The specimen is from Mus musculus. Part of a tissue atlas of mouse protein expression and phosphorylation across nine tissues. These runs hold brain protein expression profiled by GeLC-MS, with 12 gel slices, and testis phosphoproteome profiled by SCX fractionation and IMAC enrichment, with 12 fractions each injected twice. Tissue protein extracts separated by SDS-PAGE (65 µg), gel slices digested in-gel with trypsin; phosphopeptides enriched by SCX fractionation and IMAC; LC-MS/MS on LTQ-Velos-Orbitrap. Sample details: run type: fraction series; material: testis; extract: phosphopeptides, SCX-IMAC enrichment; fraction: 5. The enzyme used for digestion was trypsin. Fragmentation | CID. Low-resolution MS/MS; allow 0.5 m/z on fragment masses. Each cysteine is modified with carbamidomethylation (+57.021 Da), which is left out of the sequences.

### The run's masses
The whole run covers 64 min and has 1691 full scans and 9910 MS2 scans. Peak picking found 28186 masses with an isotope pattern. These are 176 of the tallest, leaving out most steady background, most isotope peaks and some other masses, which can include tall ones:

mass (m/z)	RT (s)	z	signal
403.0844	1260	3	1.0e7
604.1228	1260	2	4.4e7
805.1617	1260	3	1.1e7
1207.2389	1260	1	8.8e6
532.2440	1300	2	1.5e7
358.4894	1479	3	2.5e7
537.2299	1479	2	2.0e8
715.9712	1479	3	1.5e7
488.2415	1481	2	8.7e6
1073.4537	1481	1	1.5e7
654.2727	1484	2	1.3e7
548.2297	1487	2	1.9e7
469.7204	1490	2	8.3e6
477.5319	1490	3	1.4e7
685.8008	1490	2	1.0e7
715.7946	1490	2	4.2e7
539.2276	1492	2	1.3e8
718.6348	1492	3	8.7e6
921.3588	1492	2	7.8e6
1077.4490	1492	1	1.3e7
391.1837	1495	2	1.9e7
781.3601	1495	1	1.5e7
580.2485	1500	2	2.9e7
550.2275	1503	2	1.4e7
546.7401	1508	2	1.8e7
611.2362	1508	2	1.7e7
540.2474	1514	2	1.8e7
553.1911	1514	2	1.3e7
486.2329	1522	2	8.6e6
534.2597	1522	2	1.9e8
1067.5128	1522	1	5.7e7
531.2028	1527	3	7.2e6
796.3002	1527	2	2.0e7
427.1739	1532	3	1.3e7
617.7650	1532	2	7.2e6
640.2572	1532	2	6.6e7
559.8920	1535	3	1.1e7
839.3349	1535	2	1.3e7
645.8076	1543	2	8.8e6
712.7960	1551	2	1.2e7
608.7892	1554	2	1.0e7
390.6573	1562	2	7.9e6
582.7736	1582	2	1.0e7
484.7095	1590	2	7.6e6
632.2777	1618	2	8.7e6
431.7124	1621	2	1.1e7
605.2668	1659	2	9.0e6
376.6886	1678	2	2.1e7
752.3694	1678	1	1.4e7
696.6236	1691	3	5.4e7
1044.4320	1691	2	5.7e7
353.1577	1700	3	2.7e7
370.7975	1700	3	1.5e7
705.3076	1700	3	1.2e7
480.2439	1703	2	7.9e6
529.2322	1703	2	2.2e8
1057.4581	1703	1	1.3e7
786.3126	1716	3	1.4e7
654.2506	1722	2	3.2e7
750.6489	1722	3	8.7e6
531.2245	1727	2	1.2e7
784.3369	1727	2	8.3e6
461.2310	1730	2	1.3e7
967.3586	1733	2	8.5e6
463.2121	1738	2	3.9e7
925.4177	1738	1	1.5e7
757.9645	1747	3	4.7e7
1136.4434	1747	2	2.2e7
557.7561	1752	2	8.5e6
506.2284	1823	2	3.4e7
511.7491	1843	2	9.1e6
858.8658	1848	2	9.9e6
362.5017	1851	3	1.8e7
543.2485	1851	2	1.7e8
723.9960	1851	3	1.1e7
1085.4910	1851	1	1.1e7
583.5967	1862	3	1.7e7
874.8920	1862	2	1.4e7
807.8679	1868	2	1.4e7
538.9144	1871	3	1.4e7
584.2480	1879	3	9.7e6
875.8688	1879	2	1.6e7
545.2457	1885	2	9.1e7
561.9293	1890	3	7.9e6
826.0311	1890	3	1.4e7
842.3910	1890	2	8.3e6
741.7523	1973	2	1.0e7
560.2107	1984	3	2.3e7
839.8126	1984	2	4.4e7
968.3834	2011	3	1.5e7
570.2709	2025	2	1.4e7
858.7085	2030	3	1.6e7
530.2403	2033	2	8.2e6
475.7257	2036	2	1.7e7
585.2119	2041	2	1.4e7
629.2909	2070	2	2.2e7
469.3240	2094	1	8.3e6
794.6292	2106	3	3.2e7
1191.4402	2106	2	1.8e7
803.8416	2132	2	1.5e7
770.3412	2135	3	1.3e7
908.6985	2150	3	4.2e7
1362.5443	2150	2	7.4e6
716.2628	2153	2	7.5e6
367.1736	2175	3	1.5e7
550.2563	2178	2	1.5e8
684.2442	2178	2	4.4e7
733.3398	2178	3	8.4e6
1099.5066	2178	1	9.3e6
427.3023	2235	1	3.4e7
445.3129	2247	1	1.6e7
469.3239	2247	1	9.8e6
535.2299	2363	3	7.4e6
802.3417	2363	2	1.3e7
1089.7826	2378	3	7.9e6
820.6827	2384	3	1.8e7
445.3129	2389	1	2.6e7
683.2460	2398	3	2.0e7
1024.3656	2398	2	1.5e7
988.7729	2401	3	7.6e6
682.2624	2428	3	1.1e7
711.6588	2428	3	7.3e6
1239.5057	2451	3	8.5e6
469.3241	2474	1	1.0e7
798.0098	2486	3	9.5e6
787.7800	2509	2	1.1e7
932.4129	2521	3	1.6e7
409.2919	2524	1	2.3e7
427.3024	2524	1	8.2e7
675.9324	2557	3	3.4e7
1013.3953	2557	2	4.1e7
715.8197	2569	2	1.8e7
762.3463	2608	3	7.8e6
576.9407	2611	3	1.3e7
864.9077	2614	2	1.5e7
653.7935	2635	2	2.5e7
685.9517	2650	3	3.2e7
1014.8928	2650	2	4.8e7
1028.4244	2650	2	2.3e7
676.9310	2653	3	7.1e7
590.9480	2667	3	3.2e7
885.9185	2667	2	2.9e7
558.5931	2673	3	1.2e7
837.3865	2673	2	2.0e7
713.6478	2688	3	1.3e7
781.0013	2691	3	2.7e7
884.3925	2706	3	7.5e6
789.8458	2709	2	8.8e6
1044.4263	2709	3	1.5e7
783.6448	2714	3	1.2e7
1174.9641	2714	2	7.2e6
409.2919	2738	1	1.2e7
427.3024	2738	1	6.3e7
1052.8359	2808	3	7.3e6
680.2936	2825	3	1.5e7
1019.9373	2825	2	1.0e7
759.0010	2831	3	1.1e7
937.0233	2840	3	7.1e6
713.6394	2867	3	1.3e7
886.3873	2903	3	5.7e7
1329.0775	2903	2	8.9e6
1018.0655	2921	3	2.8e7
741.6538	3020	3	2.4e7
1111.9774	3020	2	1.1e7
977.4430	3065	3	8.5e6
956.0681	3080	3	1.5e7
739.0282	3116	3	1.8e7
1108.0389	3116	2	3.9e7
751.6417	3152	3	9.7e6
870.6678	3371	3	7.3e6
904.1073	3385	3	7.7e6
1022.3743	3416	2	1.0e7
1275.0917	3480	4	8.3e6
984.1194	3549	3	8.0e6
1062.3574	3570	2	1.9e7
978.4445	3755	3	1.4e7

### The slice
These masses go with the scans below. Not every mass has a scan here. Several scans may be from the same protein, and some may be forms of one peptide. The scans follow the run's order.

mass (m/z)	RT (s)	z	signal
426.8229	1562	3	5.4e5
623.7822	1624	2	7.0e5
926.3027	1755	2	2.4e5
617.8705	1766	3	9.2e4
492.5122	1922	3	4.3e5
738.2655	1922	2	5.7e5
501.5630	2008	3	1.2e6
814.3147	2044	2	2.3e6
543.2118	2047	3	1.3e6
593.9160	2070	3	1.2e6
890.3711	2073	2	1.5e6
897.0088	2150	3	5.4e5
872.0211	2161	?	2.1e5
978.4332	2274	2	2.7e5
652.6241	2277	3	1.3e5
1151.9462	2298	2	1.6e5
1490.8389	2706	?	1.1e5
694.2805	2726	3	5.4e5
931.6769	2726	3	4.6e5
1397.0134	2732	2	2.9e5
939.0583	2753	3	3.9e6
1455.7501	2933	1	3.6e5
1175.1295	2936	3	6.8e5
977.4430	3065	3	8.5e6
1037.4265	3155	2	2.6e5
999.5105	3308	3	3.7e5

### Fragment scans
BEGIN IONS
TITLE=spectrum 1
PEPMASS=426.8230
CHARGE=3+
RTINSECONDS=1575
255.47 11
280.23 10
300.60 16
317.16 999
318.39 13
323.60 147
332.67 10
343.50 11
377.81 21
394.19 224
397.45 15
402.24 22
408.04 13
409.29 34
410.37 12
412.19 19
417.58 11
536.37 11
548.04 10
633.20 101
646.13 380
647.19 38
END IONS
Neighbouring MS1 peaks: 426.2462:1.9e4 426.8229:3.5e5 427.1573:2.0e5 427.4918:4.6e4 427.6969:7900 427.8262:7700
Peptide call: HDT(+79.97)PDPS(+79.97)PPR, probability 60%; anything else, probability 40%
Protein: BUD13 homolog (Bud13, Q8R149), if the peptide is right
Marked peaks: y5++ 317.16, b5++ 323.60, precursor-H3PO4+++ 394.19, y5 633.20, b5 646.13, b5 isotope 647.19

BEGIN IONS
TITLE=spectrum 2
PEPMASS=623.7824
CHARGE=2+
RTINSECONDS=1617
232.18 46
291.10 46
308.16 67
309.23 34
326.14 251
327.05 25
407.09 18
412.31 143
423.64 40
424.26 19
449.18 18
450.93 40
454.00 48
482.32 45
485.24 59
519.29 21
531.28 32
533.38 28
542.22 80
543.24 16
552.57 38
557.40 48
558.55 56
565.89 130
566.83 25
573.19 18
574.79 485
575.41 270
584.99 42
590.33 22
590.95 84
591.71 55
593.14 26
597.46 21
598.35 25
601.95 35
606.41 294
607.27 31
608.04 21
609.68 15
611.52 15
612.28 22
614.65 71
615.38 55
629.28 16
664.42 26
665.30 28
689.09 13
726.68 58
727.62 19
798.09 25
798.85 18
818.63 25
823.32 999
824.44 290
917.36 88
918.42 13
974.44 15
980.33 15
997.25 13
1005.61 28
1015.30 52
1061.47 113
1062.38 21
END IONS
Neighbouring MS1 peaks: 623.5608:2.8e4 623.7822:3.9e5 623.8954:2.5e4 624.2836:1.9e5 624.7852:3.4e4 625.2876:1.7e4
Peptide call: GQGT(+79.97)PPSGPGVGR, probability 99%
Protein: Histone-lysine N-methyltransferase 2B (Kmt2b, O08550)
Marked peaks: y2 232.18, b4-H3PO4 326.14, y9++ 412.31, y5 485.24, y11++ 531.28, y6 542.22, y6 isotope 543.24, precursor-H3PO4++ 574.79, y7-NH3 612.28, b8-H3PO4 664.42, y9 823.32, y9 isotope 824.44, b11-H3PO4 917.36, b11-H3PO4 isotope 918.42, b12-H3PO4 974.44, b11 1015.30, y11 1061.47, y11 isotope 1062.38

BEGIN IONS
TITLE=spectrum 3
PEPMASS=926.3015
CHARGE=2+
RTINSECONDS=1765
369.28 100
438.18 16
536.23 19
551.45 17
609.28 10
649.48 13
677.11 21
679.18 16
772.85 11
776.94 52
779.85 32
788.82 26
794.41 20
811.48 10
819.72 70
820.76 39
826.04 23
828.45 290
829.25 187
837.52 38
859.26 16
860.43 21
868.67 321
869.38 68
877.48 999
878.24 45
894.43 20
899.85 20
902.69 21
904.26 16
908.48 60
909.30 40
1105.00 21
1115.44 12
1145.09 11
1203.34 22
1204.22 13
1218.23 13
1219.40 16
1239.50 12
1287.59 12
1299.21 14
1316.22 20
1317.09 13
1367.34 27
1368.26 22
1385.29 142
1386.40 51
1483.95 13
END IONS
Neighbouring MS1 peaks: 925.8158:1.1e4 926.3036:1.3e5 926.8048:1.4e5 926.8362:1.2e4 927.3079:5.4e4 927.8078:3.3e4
Peptide call: NSGHQDS(+79.97)DS(+79.97)DLS(+79.97)PPR, probability 75%; anything else, probability 25%
Protein: BUD13 homolog (Bud13, Q8R149), if the peptide is right
Marked peaks: y3 369.28, y4-H3PO4 438.18, y4 536.23, y13-H3PO4++ 776.94, y13++ 826.04, y14-H2O++ 860.43, y14++ 869.38, precursor-H3PO4++ 877.48, y9-H3PO4 1115.44, b10 1203.34, b10 isotope 1204.22, b11 1316.22, b11 isotope 1317.09, b12-H3PO4 1385.29, b12-H3PO4 isotope 1386.40

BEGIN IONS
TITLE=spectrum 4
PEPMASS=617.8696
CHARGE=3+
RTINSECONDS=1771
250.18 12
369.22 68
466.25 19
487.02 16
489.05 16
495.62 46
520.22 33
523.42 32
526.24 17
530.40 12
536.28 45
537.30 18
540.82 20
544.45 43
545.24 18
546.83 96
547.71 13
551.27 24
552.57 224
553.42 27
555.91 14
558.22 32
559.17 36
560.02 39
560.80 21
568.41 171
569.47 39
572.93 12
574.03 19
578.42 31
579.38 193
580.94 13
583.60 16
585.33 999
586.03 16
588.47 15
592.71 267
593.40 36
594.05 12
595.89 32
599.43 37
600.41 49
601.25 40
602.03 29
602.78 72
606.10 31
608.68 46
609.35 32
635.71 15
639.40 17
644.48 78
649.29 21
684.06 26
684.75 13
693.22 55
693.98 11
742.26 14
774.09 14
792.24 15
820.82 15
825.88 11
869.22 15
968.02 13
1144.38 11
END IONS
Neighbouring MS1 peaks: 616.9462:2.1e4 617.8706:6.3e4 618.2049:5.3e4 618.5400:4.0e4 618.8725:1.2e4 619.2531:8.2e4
Peptide call: NSGHQDS(+79.97)DS(+79.97)DLS(+79.97)PPR, probability 85%; NS(+79.97)GHQDSDS(+79.97)DLS(+79.97)PPR, probability 10%
Protein: BUD13 homolog (Bud13, Q8R149)
Marked peaks for the leading candidate: y3 369.22, b9-H3PO4++ 495.62, y4 536.28, y4 isotope 537.30, y5-H3PO4 551.27, y9-H3PO4++ 558.22, precursor-H3PO4+++ 585.33, y5 649.29, b12-H3PO4++ 693.22

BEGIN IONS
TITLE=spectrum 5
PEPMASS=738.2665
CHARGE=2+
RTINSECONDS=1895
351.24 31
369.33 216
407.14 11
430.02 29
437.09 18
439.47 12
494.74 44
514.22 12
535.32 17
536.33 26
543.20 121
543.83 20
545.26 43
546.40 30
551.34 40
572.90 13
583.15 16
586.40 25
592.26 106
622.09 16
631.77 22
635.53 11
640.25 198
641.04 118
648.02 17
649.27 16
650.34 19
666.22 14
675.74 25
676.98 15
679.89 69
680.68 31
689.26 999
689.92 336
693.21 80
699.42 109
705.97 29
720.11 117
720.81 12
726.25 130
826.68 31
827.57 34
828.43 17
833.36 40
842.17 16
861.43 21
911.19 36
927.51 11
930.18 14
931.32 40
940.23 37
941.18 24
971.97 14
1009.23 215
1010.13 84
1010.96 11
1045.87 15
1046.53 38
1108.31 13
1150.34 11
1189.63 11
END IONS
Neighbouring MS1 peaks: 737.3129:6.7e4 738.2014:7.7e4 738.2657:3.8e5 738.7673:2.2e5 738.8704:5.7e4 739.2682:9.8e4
Peptide call: YEHDS(+79.97)DLS(+79.97)PPR, probability 99%
Protein: BUD13 homolog (Bud13, Q8R149)
Marked peaks: y3-H2O 351.24, y3 369.33, y4 536.33, y9-H3PO4++ 543.20, b4 545.26, y5-H3PO4 551.34, y9++ 592.26, precursor-H3PO4++ 689.26, y7-H3PO4 833.36, y7 931.32, b7 940.23, b7 isotope 941.18, b8-H3PO4 1009.23, b8-H3PO4 isotope 1010.13, y8 1046.53

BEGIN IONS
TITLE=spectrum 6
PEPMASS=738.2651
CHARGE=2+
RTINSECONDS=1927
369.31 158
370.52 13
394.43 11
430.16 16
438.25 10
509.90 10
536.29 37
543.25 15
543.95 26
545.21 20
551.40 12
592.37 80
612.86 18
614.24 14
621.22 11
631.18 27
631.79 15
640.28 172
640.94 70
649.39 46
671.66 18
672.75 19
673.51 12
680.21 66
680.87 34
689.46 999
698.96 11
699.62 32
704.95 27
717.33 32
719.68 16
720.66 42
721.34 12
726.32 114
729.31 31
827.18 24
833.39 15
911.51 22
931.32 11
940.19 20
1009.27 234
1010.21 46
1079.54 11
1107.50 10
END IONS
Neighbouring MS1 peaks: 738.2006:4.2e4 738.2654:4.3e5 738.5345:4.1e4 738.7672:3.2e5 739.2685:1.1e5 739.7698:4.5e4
The same precursor as scan 5. The peaks in common include scan 5's b7, y3, y4 and y9++.
Peptide call: YEHDS(+79.97)DLS(+79.97)PPR, probability 99%
Protein: BUD13 homolog (Bud13, Q8R149)
Marked peaks: y3 369.31, y4-H3PO4 438.25, y4 536.29, y5-H3PO4 551.40, y9++ 592.37, b5-H3PO4 614.24, y5 649.39, precursor-H3PO4++ 689.46, b6-H3PO4 729.31, b6 827.18, y7-H3PO4 833.39, b7 940.19, b8-H3PO4 1009.27, b8-H3PO4 isotope 1010.21

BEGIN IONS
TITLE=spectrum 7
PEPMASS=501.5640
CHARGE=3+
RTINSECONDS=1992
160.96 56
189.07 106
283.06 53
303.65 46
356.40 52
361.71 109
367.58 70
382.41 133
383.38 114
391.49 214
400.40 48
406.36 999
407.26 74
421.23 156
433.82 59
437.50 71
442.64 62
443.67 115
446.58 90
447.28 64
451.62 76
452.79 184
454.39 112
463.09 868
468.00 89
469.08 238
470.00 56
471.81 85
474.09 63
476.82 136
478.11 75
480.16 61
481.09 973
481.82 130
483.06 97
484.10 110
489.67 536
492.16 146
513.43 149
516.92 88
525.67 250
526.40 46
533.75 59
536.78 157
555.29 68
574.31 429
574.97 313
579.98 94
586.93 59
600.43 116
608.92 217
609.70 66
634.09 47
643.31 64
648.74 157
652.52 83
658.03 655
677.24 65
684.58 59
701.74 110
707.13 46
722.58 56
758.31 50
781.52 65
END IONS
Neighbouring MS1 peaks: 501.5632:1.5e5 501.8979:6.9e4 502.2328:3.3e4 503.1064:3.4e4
Peptide call: TSS(+79.97)PLRTS(+79.97)PQLR, probability 75%; TSS(+79.97)PLRT(+79.97)SPQLR, probability 25%
Protein: Histone-lysine N-methyltransferase 2B (Kmt2b, O08550)
Marked peaks for the leading candidate: b2 189.07, b6++ 361.71, y6++ 391.49, y10-H3PO4+++ 406.36, y8-H3PO4++ 476.82, y4 513.43, y8++ or y9-H3PO4++ 525.67, y9++ 574.31, y11-H3PO4++ 652.52, y10++ 658.03, y11++ 701.74, y6 781.52

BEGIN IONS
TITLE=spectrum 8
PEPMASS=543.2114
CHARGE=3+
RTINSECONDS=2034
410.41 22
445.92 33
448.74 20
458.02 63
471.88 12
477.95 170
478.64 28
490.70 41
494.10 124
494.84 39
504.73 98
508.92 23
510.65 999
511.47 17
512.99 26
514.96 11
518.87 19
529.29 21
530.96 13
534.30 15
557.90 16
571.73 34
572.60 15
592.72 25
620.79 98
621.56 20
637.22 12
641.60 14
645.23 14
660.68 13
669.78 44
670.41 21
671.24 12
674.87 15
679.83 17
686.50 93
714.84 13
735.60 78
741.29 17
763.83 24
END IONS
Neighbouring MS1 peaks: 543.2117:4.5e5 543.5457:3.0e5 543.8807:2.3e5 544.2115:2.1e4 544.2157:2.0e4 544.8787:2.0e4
Peptide call: TGMGS(+79.97)GS(+79.97)AGKEGGPFK, probability 99%
Protein: C2 domain-containing protein 5 (C2cd5, Q7TPS5)
Marked peaks: y8++ 410.41, y9++ 445.92, b10-H3PO4++ 448.74, y11-H3PO4++ 508.92, precursor-H3PO4+++ 510.65, y10++ 529.29, y13-H3PO4++ 620.79, y13++ 669.78, y14-H3PO4++ 686.50, y15++ 763.83

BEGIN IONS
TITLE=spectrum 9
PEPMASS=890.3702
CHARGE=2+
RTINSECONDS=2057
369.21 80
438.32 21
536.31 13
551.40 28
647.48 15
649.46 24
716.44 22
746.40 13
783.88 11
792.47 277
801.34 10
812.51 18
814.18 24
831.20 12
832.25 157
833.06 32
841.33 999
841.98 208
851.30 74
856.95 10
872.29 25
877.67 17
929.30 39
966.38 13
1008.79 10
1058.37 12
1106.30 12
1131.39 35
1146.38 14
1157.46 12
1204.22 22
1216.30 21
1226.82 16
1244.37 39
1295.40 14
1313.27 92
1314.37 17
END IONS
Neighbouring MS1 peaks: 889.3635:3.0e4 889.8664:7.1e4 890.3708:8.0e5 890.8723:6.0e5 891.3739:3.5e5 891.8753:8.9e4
Peptide call: GVYQKAS(+79.97)DSDLS(+79.97)PPR, probability 99%
Protein: BUD13 homolog (Bud13, Q8R149)
Marked peaks: y3 369.21, y4-H3PO4 438.32, y5-H3PO4 551.40, y5 649.46, b7-H3PO4 716.44, b7 814.18, b8-H3PO4 831.20, precursor-H3PO4++ 841.33, y7 851.30, b8 929.30, y10-H3PO4 1106.30, b10 1131.39, b11-H3PO4 1146.38, y10 1204.22, b11 1244.37, b12-H3PO4 1313.27

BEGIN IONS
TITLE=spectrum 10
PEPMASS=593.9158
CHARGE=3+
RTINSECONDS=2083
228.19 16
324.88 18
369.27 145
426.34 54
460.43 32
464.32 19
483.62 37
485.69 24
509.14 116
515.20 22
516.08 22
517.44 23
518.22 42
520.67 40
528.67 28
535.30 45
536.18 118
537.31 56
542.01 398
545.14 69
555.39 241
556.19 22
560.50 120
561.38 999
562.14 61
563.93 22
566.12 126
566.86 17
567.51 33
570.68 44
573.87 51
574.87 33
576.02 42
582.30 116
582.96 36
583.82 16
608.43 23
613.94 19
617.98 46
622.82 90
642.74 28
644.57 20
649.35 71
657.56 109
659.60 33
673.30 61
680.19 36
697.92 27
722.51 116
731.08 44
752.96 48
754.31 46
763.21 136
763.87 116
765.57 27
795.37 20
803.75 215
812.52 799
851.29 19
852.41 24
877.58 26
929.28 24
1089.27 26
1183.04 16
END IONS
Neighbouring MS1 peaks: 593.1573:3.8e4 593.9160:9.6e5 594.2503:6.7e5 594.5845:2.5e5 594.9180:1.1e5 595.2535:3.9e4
The same neutral mass as scan 9, at another charge and at about the same time. The peaks in common include scan 9's b8, y3, y5 and y7.
Peptide call: GVYQKAS(+79.97)DSDLS(+79.97)PPR, probability 95%
Protein: BUD13 homolog (Bud13, Q8R149)
Marked peaks: y3 369.27, y7++ 426.34, y8++ 483.62, b9++ 509.14, b10-H3PO4++ 517.44, y4 536.18, y4 isotope 537.31, y13+++ 542.01, precursor-H3PO4+++ 561.38, b10++ 566.12, b11-H3PO4++ 573.87, y11-H3PO4++ 617.98, b11++ 622.82, y5 649.35, b12-H3PO4++ 657.56, y12++ 731.08, b14-H3PO4++ 754.31, y13-H3PO4++ 763.21, y13++ 812.52, y7 851.29, b8 929.28

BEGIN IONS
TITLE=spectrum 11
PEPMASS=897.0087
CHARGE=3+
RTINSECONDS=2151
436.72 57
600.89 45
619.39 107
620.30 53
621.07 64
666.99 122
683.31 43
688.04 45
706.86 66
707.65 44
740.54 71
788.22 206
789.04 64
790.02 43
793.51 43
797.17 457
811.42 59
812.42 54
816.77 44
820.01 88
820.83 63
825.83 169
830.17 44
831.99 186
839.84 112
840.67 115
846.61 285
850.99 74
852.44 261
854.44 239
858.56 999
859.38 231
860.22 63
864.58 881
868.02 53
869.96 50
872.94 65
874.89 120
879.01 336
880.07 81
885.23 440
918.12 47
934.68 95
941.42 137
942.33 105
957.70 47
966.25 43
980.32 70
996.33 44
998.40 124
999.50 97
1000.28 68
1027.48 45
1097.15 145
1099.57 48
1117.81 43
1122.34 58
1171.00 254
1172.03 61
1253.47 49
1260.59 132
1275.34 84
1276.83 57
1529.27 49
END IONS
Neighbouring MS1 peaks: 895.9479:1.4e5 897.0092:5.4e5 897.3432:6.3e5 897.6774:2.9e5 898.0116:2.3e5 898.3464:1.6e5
Peptide call: GGSFGGRS(+79.97)SGS(+79.97)PYGGGYGSGGGSGGYGSR, probability 35%; GGSFGGRSS(+79.97)GS(+79.97)PYGGGYGSGGGSGGYGSR, probability 30%; GGSFGGRS(+79.97)S(+79.97)GSPYGGGYGSGGGSGGYGSR, probability 10%; GGSFGGRSSGS(+79.97)PY(+79.97)GGGYGSGGGSGGYGSR, probability 5%; anything else, probability 20%
Protein: Heterogeneous nuclear ribonucleoprotein A3 (Hnrnpa3, Q8BG05), if the peptide is right
Marked peaks for the leading candidate: b7 619.39, b7 isotope 620.30, y16++ 666.99, y7 683.31, y9 or y18++ 797.17, b18-H3PO4++ 825.83, b17++ 846.61, y10 854.44, precursor-H3PO4+++ 864.58, b18++ 874.89, y11 941.42, y11 isotope 942.33, y12-H2O 980.32, y12 998.40, y12 isotope 999.50, b11 1097.15, y25++ 1171.00, y15 1275.34

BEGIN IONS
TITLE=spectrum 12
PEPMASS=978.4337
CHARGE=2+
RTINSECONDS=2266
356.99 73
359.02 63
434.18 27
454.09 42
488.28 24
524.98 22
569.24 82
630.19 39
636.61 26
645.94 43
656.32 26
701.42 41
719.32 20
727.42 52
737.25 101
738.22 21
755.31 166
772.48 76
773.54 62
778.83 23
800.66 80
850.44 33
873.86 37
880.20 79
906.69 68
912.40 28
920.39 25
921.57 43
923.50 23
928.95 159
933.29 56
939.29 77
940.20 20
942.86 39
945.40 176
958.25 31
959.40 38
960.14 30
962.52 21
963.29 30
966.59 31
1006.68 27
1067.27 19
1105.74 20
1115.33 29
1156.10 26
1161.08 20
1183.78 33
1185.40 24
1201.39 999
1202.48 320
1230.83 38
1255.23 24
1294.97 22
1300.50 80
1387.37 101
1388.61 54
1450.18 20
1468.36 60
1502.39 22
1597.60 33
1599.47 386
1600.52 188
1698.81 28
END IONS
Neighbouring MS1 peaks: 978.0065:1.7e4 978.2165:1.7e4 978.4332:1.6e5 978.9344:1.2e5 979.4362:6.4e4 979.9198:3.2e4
Peptide call: PCVPDSVPGCDAAAAEPSR, probability 99%
Protein: RNA cytosine C(5)-methyltransferase NSUN2 (Nsun2, Q1HFZ0)
Marked peaks: b3 356.99, y3 359.02, b4 454.09, y4 488.28, b5 569.24, y6 630.19, b6 656.32, b7-H2O 737.25, b7-H2O isotope 738.22, b7 755.31, y12 1201.39, y12 isotope 1202.48, b12 1255.23, y13 1300.50, y14 1387.37, b15 1468.36, y15 1502.39, b16 1597.60, y16 1599.47, y16 isotope 1600.52, y17 1698.81

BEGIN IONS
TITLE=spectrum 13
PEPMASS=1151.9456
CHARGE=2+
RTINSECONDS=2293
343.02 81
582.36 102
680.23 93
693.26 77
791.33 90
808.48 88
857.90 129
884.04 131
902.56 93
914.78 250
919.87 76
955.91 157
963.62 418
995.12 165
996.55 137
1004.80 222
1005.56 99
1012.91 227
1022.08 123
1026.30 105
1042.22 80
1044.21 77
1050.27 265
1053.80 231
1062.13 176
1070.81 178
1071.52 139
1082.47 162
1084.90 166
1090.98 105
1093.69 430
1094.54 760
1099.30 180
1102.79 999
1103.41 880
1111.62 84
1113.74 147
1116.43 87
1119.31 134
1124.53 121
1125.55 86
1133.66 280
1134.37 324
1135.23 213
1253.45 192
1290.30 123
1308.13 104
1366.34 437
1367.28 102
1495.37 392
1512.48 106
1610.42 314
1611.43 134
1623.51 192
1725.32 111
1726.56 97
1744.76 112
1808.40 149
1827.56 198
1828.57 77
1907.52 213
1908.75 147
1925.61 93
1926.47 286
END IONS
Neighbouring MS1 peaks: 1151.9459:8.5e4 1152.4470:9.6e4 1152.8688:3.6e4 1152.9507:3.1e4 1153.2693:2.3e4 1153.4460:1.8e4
Peptide call: RS(+79.97)GPSDEGEEEIEDDTVTNGS, probability 55%; RSGPS(+79.97)DEGEEEIEDDTVTNGS, probability 45%
Protein: U2 small nuclear ribonucleoprotein A' (Snrpa1, P57784)
Marked peaks for the leading candidate: b6 680.23, y7 693.26, b17++ 963.62, b9 995.12, b10-H3PO4 1026.30, y10 1050.27, b19++ 1070.81, b20++ 1099.30, precursor-H3PO4++ 1102.79, y12-H2O 1290.30, b12 1366.34, b12 isotope 1367.28, b13 1495.37, b14-H3PO4 1512.48, b14 1610.42, b14 isotope 1611.43, y15 1623.51, b17-H3PO4 1827.56, b17-H3PO4 isotope 1828.57, b17-H2O 1907.52, b17 1925.61

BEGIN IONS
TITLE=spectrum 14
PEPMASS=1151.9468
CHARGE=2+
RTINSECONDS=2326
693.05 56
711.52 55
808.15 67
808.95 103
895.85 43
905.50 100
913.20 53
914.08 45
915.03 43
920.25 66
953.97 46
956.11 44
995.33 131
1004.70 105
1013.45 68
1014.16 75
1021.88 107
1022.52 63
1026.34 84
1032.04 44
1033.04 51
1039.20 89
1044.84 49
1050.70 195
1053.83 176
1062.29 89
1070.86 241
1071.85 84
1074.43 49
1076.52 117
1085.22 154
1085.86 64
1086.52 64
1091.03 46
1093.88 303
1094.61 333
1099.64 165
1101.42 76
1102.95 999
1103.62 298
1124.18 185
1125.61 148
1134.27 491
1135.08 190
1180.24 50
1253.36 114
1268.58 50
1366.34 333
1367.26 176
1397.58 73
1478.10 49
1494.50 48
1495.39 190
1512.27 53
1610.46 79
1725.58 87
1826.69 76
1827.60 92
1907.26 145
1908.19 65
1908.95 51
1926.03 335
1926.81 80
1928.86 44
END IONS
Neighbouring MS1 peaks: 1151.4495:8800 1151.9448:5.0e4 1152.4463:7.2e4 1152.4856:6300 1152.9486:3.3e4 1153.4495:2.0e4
Peptide call: RS(+79.97)GPSDEGEEEIEDDTVTNGS, probability 50%; RSGPS(+79.97)DEGEEEIEDDTVTNGS, probability 50%
Protein: U2 small nuclear ribonucleoprotein A' (Snrpa1, P57784)
Marked peaks for the leading candidate: y7 693.05, y8 808.15, b7 808.95, y9-NH3 920.25, b9 995.33, b19-H3PO4++ 1021.88, b10-H3PO4 1026.34, b19++ 1070.86, b20++ 1099.64, precursor-H3PO4++ 1102.95, b10 1124.18, b11 1253.36, b12-H3PO4 1268.58, b12 1366.34, b12 isotope 1367.26, b13-H3PO4 1397.58, y14 1494.50, b13 1495.39, b14 1610.46, b15 1725.58, b16 1826.69, b18-H3PO4 1928.86

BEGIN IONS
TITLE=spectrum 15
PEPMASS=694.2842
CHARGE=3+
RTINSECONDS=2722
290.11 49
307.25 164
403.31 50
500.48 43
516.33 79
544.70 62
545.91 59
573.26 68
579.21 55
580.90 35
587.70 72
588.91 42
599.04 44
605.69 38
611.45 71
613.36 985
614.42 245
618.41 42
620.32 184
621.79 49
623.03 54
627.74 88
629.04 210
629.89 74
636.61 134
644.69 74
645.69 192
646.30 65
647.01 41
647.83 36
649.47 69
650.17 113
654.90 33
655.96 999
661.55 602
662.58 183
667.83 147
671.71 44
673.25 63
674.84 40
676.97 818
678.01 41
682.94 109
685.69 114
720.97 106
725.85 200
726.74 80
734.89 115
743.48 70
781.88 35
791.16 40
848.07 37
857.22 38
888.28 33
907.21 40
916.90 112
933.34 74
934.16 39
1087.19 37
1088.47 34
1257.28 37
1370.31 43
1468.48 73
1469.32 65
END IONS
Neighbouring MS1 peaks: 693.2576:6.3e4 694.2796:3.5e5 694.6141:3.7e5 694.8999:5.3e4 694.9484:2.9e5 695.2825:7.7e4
Peptide call: SQS(+79.97)SHSYDDS(+79.97)TLPLIDR, probability 25%; SQSS(+79.97)HSYDDS(+79.97)TLPLIDR, probability 15%; S(+79.97)QSSHSYDDS(+79.97)TLPLIDR, probability 10%; SQS(+79.97)SHSYDDST(+79.97)LPLIDR, probability 5%; anything else, probability 45%
Protein: Catenin delta-1 (Ctnnd1, P30999), if the peptide is right
Marked peaks for the leading candidate: y2 290.11, y5++ 307.25, y3 403.31, y4 516.33, y5 613.36, y5 isotope 614.42, b10++ 627.74, b11-H3PO4++ 629.04, y11-H3PO4++ 645.69, precursor-H3PO4+++ 661.55, b12-H3PO4++ or y11-H2O++ 685.69, b12-H2O++ 725.85, b12++ 734.89, b14-H3PO4++ 791.16, b7 857.22, y15++ 933.34, b9 1087.19, b11-H3PO4 1257.28, b12 1468.48, b12 isotope 1469.32

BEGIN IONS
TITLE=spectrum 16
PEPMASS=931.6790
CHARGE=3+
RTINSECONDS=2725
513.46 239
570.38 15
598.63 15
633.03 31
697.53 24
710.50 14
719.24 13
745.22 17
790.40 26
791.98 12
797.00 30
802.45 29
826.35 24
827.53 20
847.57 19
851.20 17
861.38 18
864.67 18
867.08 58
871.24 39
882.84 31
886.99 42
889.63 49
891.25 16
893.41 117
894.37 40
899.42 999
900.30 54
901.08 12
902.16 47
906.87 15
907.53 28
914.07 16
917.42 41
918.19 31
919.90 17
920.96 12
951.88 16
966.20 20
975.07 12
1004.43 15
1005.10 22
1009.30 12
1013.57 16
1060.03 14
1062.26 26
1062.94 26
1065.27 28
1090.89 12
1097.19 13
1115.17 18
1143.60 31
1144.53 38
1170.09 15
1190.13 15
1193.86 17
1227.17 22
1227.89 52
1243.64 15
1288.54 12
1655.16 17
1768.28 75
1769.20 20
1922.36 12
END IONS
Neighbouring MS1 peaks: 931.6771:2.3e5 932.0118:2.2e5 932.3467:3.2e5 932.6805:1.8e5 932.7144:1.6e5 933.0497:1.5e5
Peptide call: (-17.03)-QASAS(+79.97)YDS(+79.97)EEEEEGLPMSYDEKR, probability 45%; (-17.03)-QAS(+79.97)ASYDS(+79.97)EEEEEGLPMSYDEKR, probability 35%; (-17.03)-QASASY(+79.97)DS(+79.97)EEEEEGLPMSYDEKR, probability 10%
Protein: Bromodomain-containing protein 3 (Brd3, Q8K2F0)
Marked peaks for the leading candidate: y8++ 513.46, y21+++ 871.24, precursor-H3PO4+++ 899.42, y17++ 1062.26, b9-NH3 1065.27, y18++ 1143.60, y19++ 1227.17

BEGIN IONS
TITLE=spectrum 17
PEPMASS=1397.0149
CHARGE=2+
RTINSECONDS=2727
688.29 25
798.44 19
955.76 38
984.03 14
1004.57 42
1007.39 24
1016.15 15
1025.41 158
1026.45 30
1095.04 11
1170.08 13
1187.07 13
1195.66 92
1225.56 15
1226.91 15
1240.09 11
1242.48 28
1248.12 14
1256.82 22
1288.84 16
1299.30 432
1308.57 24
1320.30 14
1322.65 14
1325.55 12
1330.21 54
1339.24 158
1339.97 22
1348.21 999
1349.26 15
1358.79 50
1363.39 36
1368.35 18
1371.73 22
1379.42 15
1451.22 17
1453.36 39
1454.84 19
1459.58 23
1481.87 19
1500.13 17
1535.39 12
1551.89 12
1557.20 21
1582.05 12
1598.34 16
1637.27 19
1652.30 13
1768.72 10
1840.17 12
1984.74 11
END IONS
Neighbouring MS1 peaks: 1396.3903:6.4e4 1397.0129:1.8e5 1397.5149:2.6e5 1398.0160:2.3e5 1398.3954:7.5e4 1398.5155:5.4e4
Peptide call: (-17.03)-QASAS(+79.97)YDS(+79.97)EEEEEGLPMSYDEKR, probability 55%; (-17.03)-QAS(+79.97)ASYDS(+79.97)EEEEEGLPMSYDEKR, probability 35%; anything else, probability 10%
Protein: Bromodomain-containing protein 3 (Brd3, Q8K2F0)
Marked peaks for the leading candidate: b7-H3PO4 688.29, y16-H3PO4++ 955.76, b9-H3PO4 984.03, y16++ 1004.57, y8-H2O 1007.39, y8 1025.41, y8 isotope 1026.45, y10 1195.66, b11-H3PO4 1242.48, y21-H3PO4++ 1256.82, b11 1339.97, precursor-H3PO4++ 1348.21, y12 1453.36, b14-H3PO4 1557.20

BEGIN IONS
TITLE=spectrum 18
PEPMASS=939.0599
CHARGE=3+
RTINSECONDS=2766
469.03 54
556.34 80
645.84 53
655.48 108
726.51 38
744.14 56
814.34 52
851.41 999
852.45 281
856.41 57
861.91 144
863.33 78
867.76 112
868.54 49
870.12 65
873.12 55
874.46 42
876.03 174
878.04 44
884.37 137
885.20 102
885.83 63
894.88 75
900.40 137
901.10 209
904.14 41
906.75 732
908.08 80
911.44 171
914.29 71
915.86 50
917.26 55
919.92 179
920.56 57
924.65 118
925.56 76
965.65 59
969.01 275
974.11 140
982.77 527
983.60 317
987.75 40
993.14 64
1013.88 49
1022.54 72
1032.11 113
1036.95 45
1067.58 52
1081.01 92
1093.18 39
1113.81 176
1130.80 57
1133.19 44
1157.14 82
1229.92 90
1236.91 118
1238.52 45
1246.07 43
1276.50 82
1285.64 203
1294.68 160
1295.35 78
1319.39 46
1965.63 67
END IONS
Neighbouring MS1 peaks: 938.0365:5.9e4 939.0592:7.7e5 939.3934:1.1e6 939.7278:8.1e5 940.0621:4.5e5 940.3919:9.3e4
Peptide call: VQEEEEEEEGS(+79.97)NTS(+79.97)KVPVVSEAHL, probability 60%; VQEEEEEEEGS(+79.97)NT(+79.97)SKVPVVSEAHL, probability 20%; VQEEEEEEEGSNT(+79.97)S(+79.97)KVPVVSEAHL, probability 20%
Protein: Choline/ethanolamine transporter FLVCR2 (Flvcr2, Q91X85)
Marked peaks for the leading candidate: y5 556.34, y6 655.48, b6 744.14, y14++ 814.34, y8 851.41, y8 isotope 852.45, b7-NH3 856.41, b15-H3PO4++ 884.37, precursor-H3PO4+++ 906.75, b16-H2O++ 974.11, b16++ or b17-H3PO4++ 982.77, y18-H3PO4++ 987.75, b17-H2O++ 1022.54, b18-H3PO4++ 1032.11, b18++ 1081.01, b21++ 1238.52, y22-H2O++ 1285.64, y22++ 1294.68

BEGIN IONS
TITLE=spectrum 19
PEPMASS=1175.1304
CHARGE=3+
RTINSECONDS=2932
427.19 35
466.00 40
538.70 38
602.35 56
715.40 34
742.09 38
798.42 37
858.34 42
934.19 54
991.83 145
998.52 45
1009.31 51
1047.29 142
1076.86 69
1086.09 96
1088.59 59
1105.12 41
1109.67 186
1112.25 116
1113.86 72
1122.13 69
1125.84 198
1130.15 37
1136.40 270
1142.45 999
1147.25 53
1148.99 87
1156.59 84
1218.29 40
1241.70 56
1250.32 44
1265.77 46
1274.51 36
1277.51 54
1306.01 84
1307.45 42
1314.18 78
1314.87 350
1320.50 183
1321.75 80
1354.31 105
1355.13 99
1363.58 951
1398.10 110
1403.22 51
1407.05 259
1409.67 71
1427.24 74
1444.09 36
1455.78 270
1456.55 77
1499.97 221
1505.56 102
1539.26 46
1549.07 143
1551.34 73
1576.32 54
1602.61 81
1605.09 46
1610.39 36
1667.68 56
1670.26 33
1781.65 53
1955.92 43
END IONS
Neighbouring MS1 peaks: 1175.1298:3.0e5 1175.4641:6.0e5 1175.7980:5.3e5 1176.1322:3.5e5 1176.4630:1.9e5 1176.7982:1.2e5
Peptide call: IALESVGQPEEQMES(+79.97)GNCS(+79.97)GGDDDWTHLSSK, probability 80%; anything else, probability 20%
Protein: Sequestosome-1 (Sqstm1, Q64337), if the peptide is right
Marked peaks: b4 427.19, y10++ 602.35, b8 798.42, y7 858.34, y17++ 991.83, y18-H2O++ 1047.29, y9 1088.59, b21-H3PO4++ 1112.25, y19++ 1122.13, b11-NH3 1136.40, precursor-H3PO4+++ 1142.45, y21++ 1250.32, y22-H2O++ 1306.01, y22++ 1314.87, y23++ 1363.58, y25-H3PO4++ 1407.05, y25++ 1455.78, y27-H3PO4++ 1499.97, y26++ 1505.56, y27++ 1549.07, b16-H3PO4 1667.68, y29++ 1670.26, b17-H3PO4 1781.65

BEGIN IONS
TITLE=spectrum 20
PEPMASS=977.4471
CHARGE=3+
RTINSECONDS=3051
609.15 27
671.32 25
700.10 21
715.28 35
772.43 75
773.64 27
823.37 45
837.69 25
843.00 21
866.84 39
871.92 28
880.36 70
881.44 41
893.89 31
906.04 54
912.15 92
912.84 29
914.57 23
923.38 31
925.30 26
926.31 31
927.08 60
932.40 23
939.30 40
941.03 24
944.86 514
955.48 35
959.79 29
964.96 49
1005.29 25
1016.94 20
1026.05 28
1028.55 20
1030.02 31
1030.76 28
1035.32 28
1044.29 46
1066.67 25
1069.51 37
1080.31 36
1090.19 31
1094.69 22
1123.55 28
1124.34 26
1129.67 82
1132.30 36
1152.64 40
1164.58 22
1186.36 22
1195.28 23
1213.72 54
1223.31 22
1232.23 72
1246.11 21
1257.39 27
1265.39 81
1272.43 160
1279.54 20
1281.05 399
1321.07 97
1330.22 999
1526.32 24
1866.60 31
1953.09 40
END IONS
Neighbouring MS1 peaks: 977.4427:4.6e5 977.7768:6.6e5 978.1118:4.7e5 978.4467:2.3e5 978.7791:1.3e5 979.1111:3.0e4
Peptide call: SFS(+79.97)PKS(+79.97)PLELGEKLS(+79.97)PLPGGPGAGDPR, probability 60%; S(+79.97)FSPKS(+79.97)PLELGEKLS(+79.97)PLPGGPGAGDPR, probability 20%; S(+79.97)FS(+79.97)PKSPLELGEKLS(+79.97)PLPGGPGAGDPR, probability 5%
Protein: NGFI-A-binding protein 2 (Nab2, Q61127)
Marked peaks for the leading candidate: b5-H2O 609.15, b15-H3PO4++ 871.92, y10 880.36, y10 isotope 881.44, b15-H2O++ 912.15, precursor-H3PO4+++ 944.86, b9-H3PO4 1035.32, y22++ 1152.64, b23-H3PO4++ 1195.28, y24++ 1265.39, b24++ 1272.43, b25-H3PO4++ 1281.05, b25-H2O++ 1321.07, b25++ 1330.22

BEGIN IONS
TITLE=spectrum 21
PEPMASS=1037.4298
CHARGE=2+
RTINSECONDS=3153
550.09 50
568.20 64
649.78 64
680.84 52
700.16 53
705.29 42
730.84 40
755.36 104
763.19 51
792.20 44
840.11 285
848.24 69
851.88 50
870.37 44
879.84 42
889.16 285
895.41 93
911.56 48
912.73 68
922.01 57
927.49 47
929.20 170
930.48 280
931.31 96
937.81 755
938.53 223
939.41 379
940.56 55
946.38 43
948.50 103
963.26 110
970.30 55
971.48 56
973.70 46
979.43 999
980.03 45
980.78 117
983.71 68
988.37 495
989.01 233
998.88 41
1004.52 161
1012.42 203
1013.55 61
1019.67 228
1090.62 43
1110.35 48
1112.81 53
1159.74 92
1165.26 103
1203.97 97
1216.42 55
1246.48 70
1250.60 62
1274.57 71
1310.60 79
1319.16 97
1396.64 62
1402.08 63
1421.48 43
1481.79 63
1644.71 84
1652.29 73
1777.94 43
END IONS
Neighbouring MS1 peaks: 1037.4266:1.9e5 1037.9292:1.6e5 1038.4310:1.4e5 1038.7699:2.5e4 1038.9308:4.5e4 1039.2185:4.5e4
Peptide call: AQPS(+79.97)SS(+79.97)EDELDSVFFKK, probability 45%; AQPSS(+79.97)S(+79.97)EDELDSVFFKK, probability 25%; AQPS(+79.97)S(+79.97)SEDELDSVFFKK, probability 20%
Protein: Rho GTPase-activating protein 21 (Arhgap21, Q6DFV3)
Marked peaks for the leading candidate: b6-H2O 700.16, y6 755.36, y14-H3PO4++ 840.11, y7 870.37, y14++ or y15-H3PO4++ 889.16, y15++ 937.81, precursor-H3PO4++ 988.37, b10 1203.97, b11 1319.16, b14 1652.29

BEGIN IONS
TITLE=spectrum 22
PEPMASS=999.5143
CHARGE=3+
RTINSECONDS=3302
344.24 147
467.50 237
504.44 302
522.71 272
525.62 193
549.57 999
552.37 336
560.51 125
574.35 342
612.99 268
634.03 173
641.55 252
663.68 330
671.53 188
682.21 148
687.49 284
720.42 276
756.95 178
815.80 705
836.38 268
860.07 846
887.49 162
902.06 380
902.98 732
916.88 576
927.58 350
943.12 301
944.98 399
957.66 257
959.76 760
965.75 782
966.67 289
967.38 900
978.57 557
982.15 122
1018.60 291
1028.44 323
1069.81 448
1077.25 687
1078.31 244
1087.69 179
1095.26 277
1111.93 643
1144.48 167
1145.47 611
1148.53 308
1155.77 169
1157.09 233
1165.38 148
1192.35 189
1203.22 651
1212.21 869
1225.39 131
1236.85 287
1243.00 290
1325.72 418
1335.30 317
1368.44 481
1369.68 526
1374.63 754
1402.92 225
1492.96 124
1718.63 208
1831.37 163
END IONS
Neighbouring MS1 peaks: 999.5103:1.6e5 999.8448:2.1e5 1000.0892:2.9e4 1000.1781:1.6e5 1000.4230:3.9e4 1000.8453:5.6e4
Peptide call: TVQPVPMGPDGLPVDASAVSNNYIQTLGR, probability 90%
Protein: Catenin delta-1 (Ctnnd1, P30999)
Marked peaks: y6++ 344.24, y5 574.35, y6 687.49, y17++ 902.98, b19++ 916.88, y18++ 959.76, b23++ 1155.77, y10 1165.38, b24-H2O++ 1203.22, b24++ 1212.21, y24++ 1236.85, b28-H2O++ 1402.92

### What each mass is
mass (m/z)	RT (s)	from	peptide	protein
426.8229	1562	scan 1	HDT(+79.97)PDPS(+79.97)PPR (uncertain)	Bud13, if the peptide is right
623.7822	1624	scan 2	GQGT(+79.97)PPSGPGVGR	Kmt2b
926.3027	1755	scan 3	NSGHQDS(+79.97)DS(+79.97)DLS(+79.97)PPR (uncertain)	Bud13, if the peptide is right
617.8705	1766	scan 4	NSGHQDS(+79.97)DS(+79.97)DLS(+79.97)PPR (site uncertain)	Bud13
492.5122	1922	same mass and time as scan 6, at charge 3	YEHDS(+79.97)DLS(+79.97)PPR	Bud13
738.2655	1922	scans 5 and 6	YEHDS(+79.97)DLS(+79.97)PPR	Bud13
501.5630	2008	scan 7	TSS(+79.97)PLRTS(+79.97)PQLR (site uncertain)	Kmt2b
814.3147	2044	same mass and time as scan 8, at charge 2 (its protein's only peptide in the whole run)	TGMGS(+79.97)GS(+79.97)AGKEGGPFK	C2cd5 (rests on one peptide)
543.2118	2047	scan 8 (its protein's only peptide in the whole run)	TGMGS(+79.97)GS(+79.97)AGKEGGPFK	C2cd5 (rests on one peptide)
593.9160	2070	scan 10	GVYQKAS(+79.97)DSDLS(+79.97)PPR	Bud13
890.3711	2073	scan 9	GVYQKAS(+79.97)DSDLS(+79.97)PPR	Bud13
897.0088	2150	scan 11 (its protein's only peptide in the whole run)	GGSFGGRS(+79.97)SGS(+79.97)PYGGGYGSGGGSGGYGSR (only a guess)	Hnrnpa3, if the peptide is right (rests on one peptide)
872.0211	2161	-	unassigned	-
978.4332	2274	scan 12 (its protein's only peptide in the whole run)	PCVPDSVPGCDAAAAEPSR	Nsun2 (rests on one peptide)
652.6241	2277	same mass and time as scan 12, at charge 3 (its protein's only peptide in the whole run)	PCVPDSVPGCDAAAAEPSR	Nsun2 (rests on one peptide)
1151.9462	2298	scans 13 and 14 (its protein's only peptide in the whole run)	RS(+79.97)GPSDEGEEEIEDDTVTNGS (site uncertain)	Snrpa1 (rests on one peptide)
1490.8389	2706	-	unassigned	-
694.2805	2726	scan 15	SQS(+79.97)SHSYDDS(+79.97)TLPLIDR (only a guess)	Ctnnd1, if the peptide is right
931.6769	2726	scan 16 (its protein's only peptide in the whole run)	(-17.03)-QASAS(+79.97)YDS(+79.97)EEEEEGLPMSYDEKR (site uncertain)	Brd3 (rests on one peptide)
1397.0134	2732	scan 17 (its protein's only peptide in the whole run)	(-17.03)-QASAS(+79.97)YDS(+79.97)EEEEEGLPMSYDEKR (site uncertain)	Brd3 (rests on one peptide)
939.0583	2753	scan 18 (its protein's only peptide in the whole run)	VQEEEEEEEGS(+79.97)NTS(+79.97)KVPVVSEAHL (site uncertain)	Flvcr2 (rests on one peptide)
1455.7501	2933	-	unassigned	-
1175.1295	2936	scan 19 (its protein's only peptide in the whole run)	IALESVGQPEEQMES(+79.97)GNCS(+79.97)GGDDDWTHLSSK (uncertain)	Sqstm1, if the peptide is right (rests on one peptide)
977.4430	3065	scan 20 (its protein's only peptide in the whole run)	SFS(+79.97)PKS(+79.97)PLELGEKLS(+79.97)PLPGGPGAGDPR (site uncertain)	Nab2 (rests on one peptide)
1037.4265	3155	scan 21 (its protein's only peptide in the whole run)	AQPS(+79.97)SS(+79.97)EDELDSVFFKK (site uncertain)	Arhgap21 (rests on one peptide)
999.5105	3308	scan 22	TVQPVPMGPDGLPVDASAVSNNYIQTLGR	Ctnnd1

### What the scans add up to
- Scans 2 and 7: 2 peptides of Histone-lysine N-methyltransferase 2B (Kmt2b, O08550). These scans cover residues 1925-1936 and 2076-2088 of its 2713 residues.
- Scans 4, 5, 6, 9 and 10: 3 peptides of BUD13 homolog (Bud13, Q8R149). These scans cover residues 337-347, 365-379 and 383-397 of its 637 residues. Scans 1 and 3 may belong here too.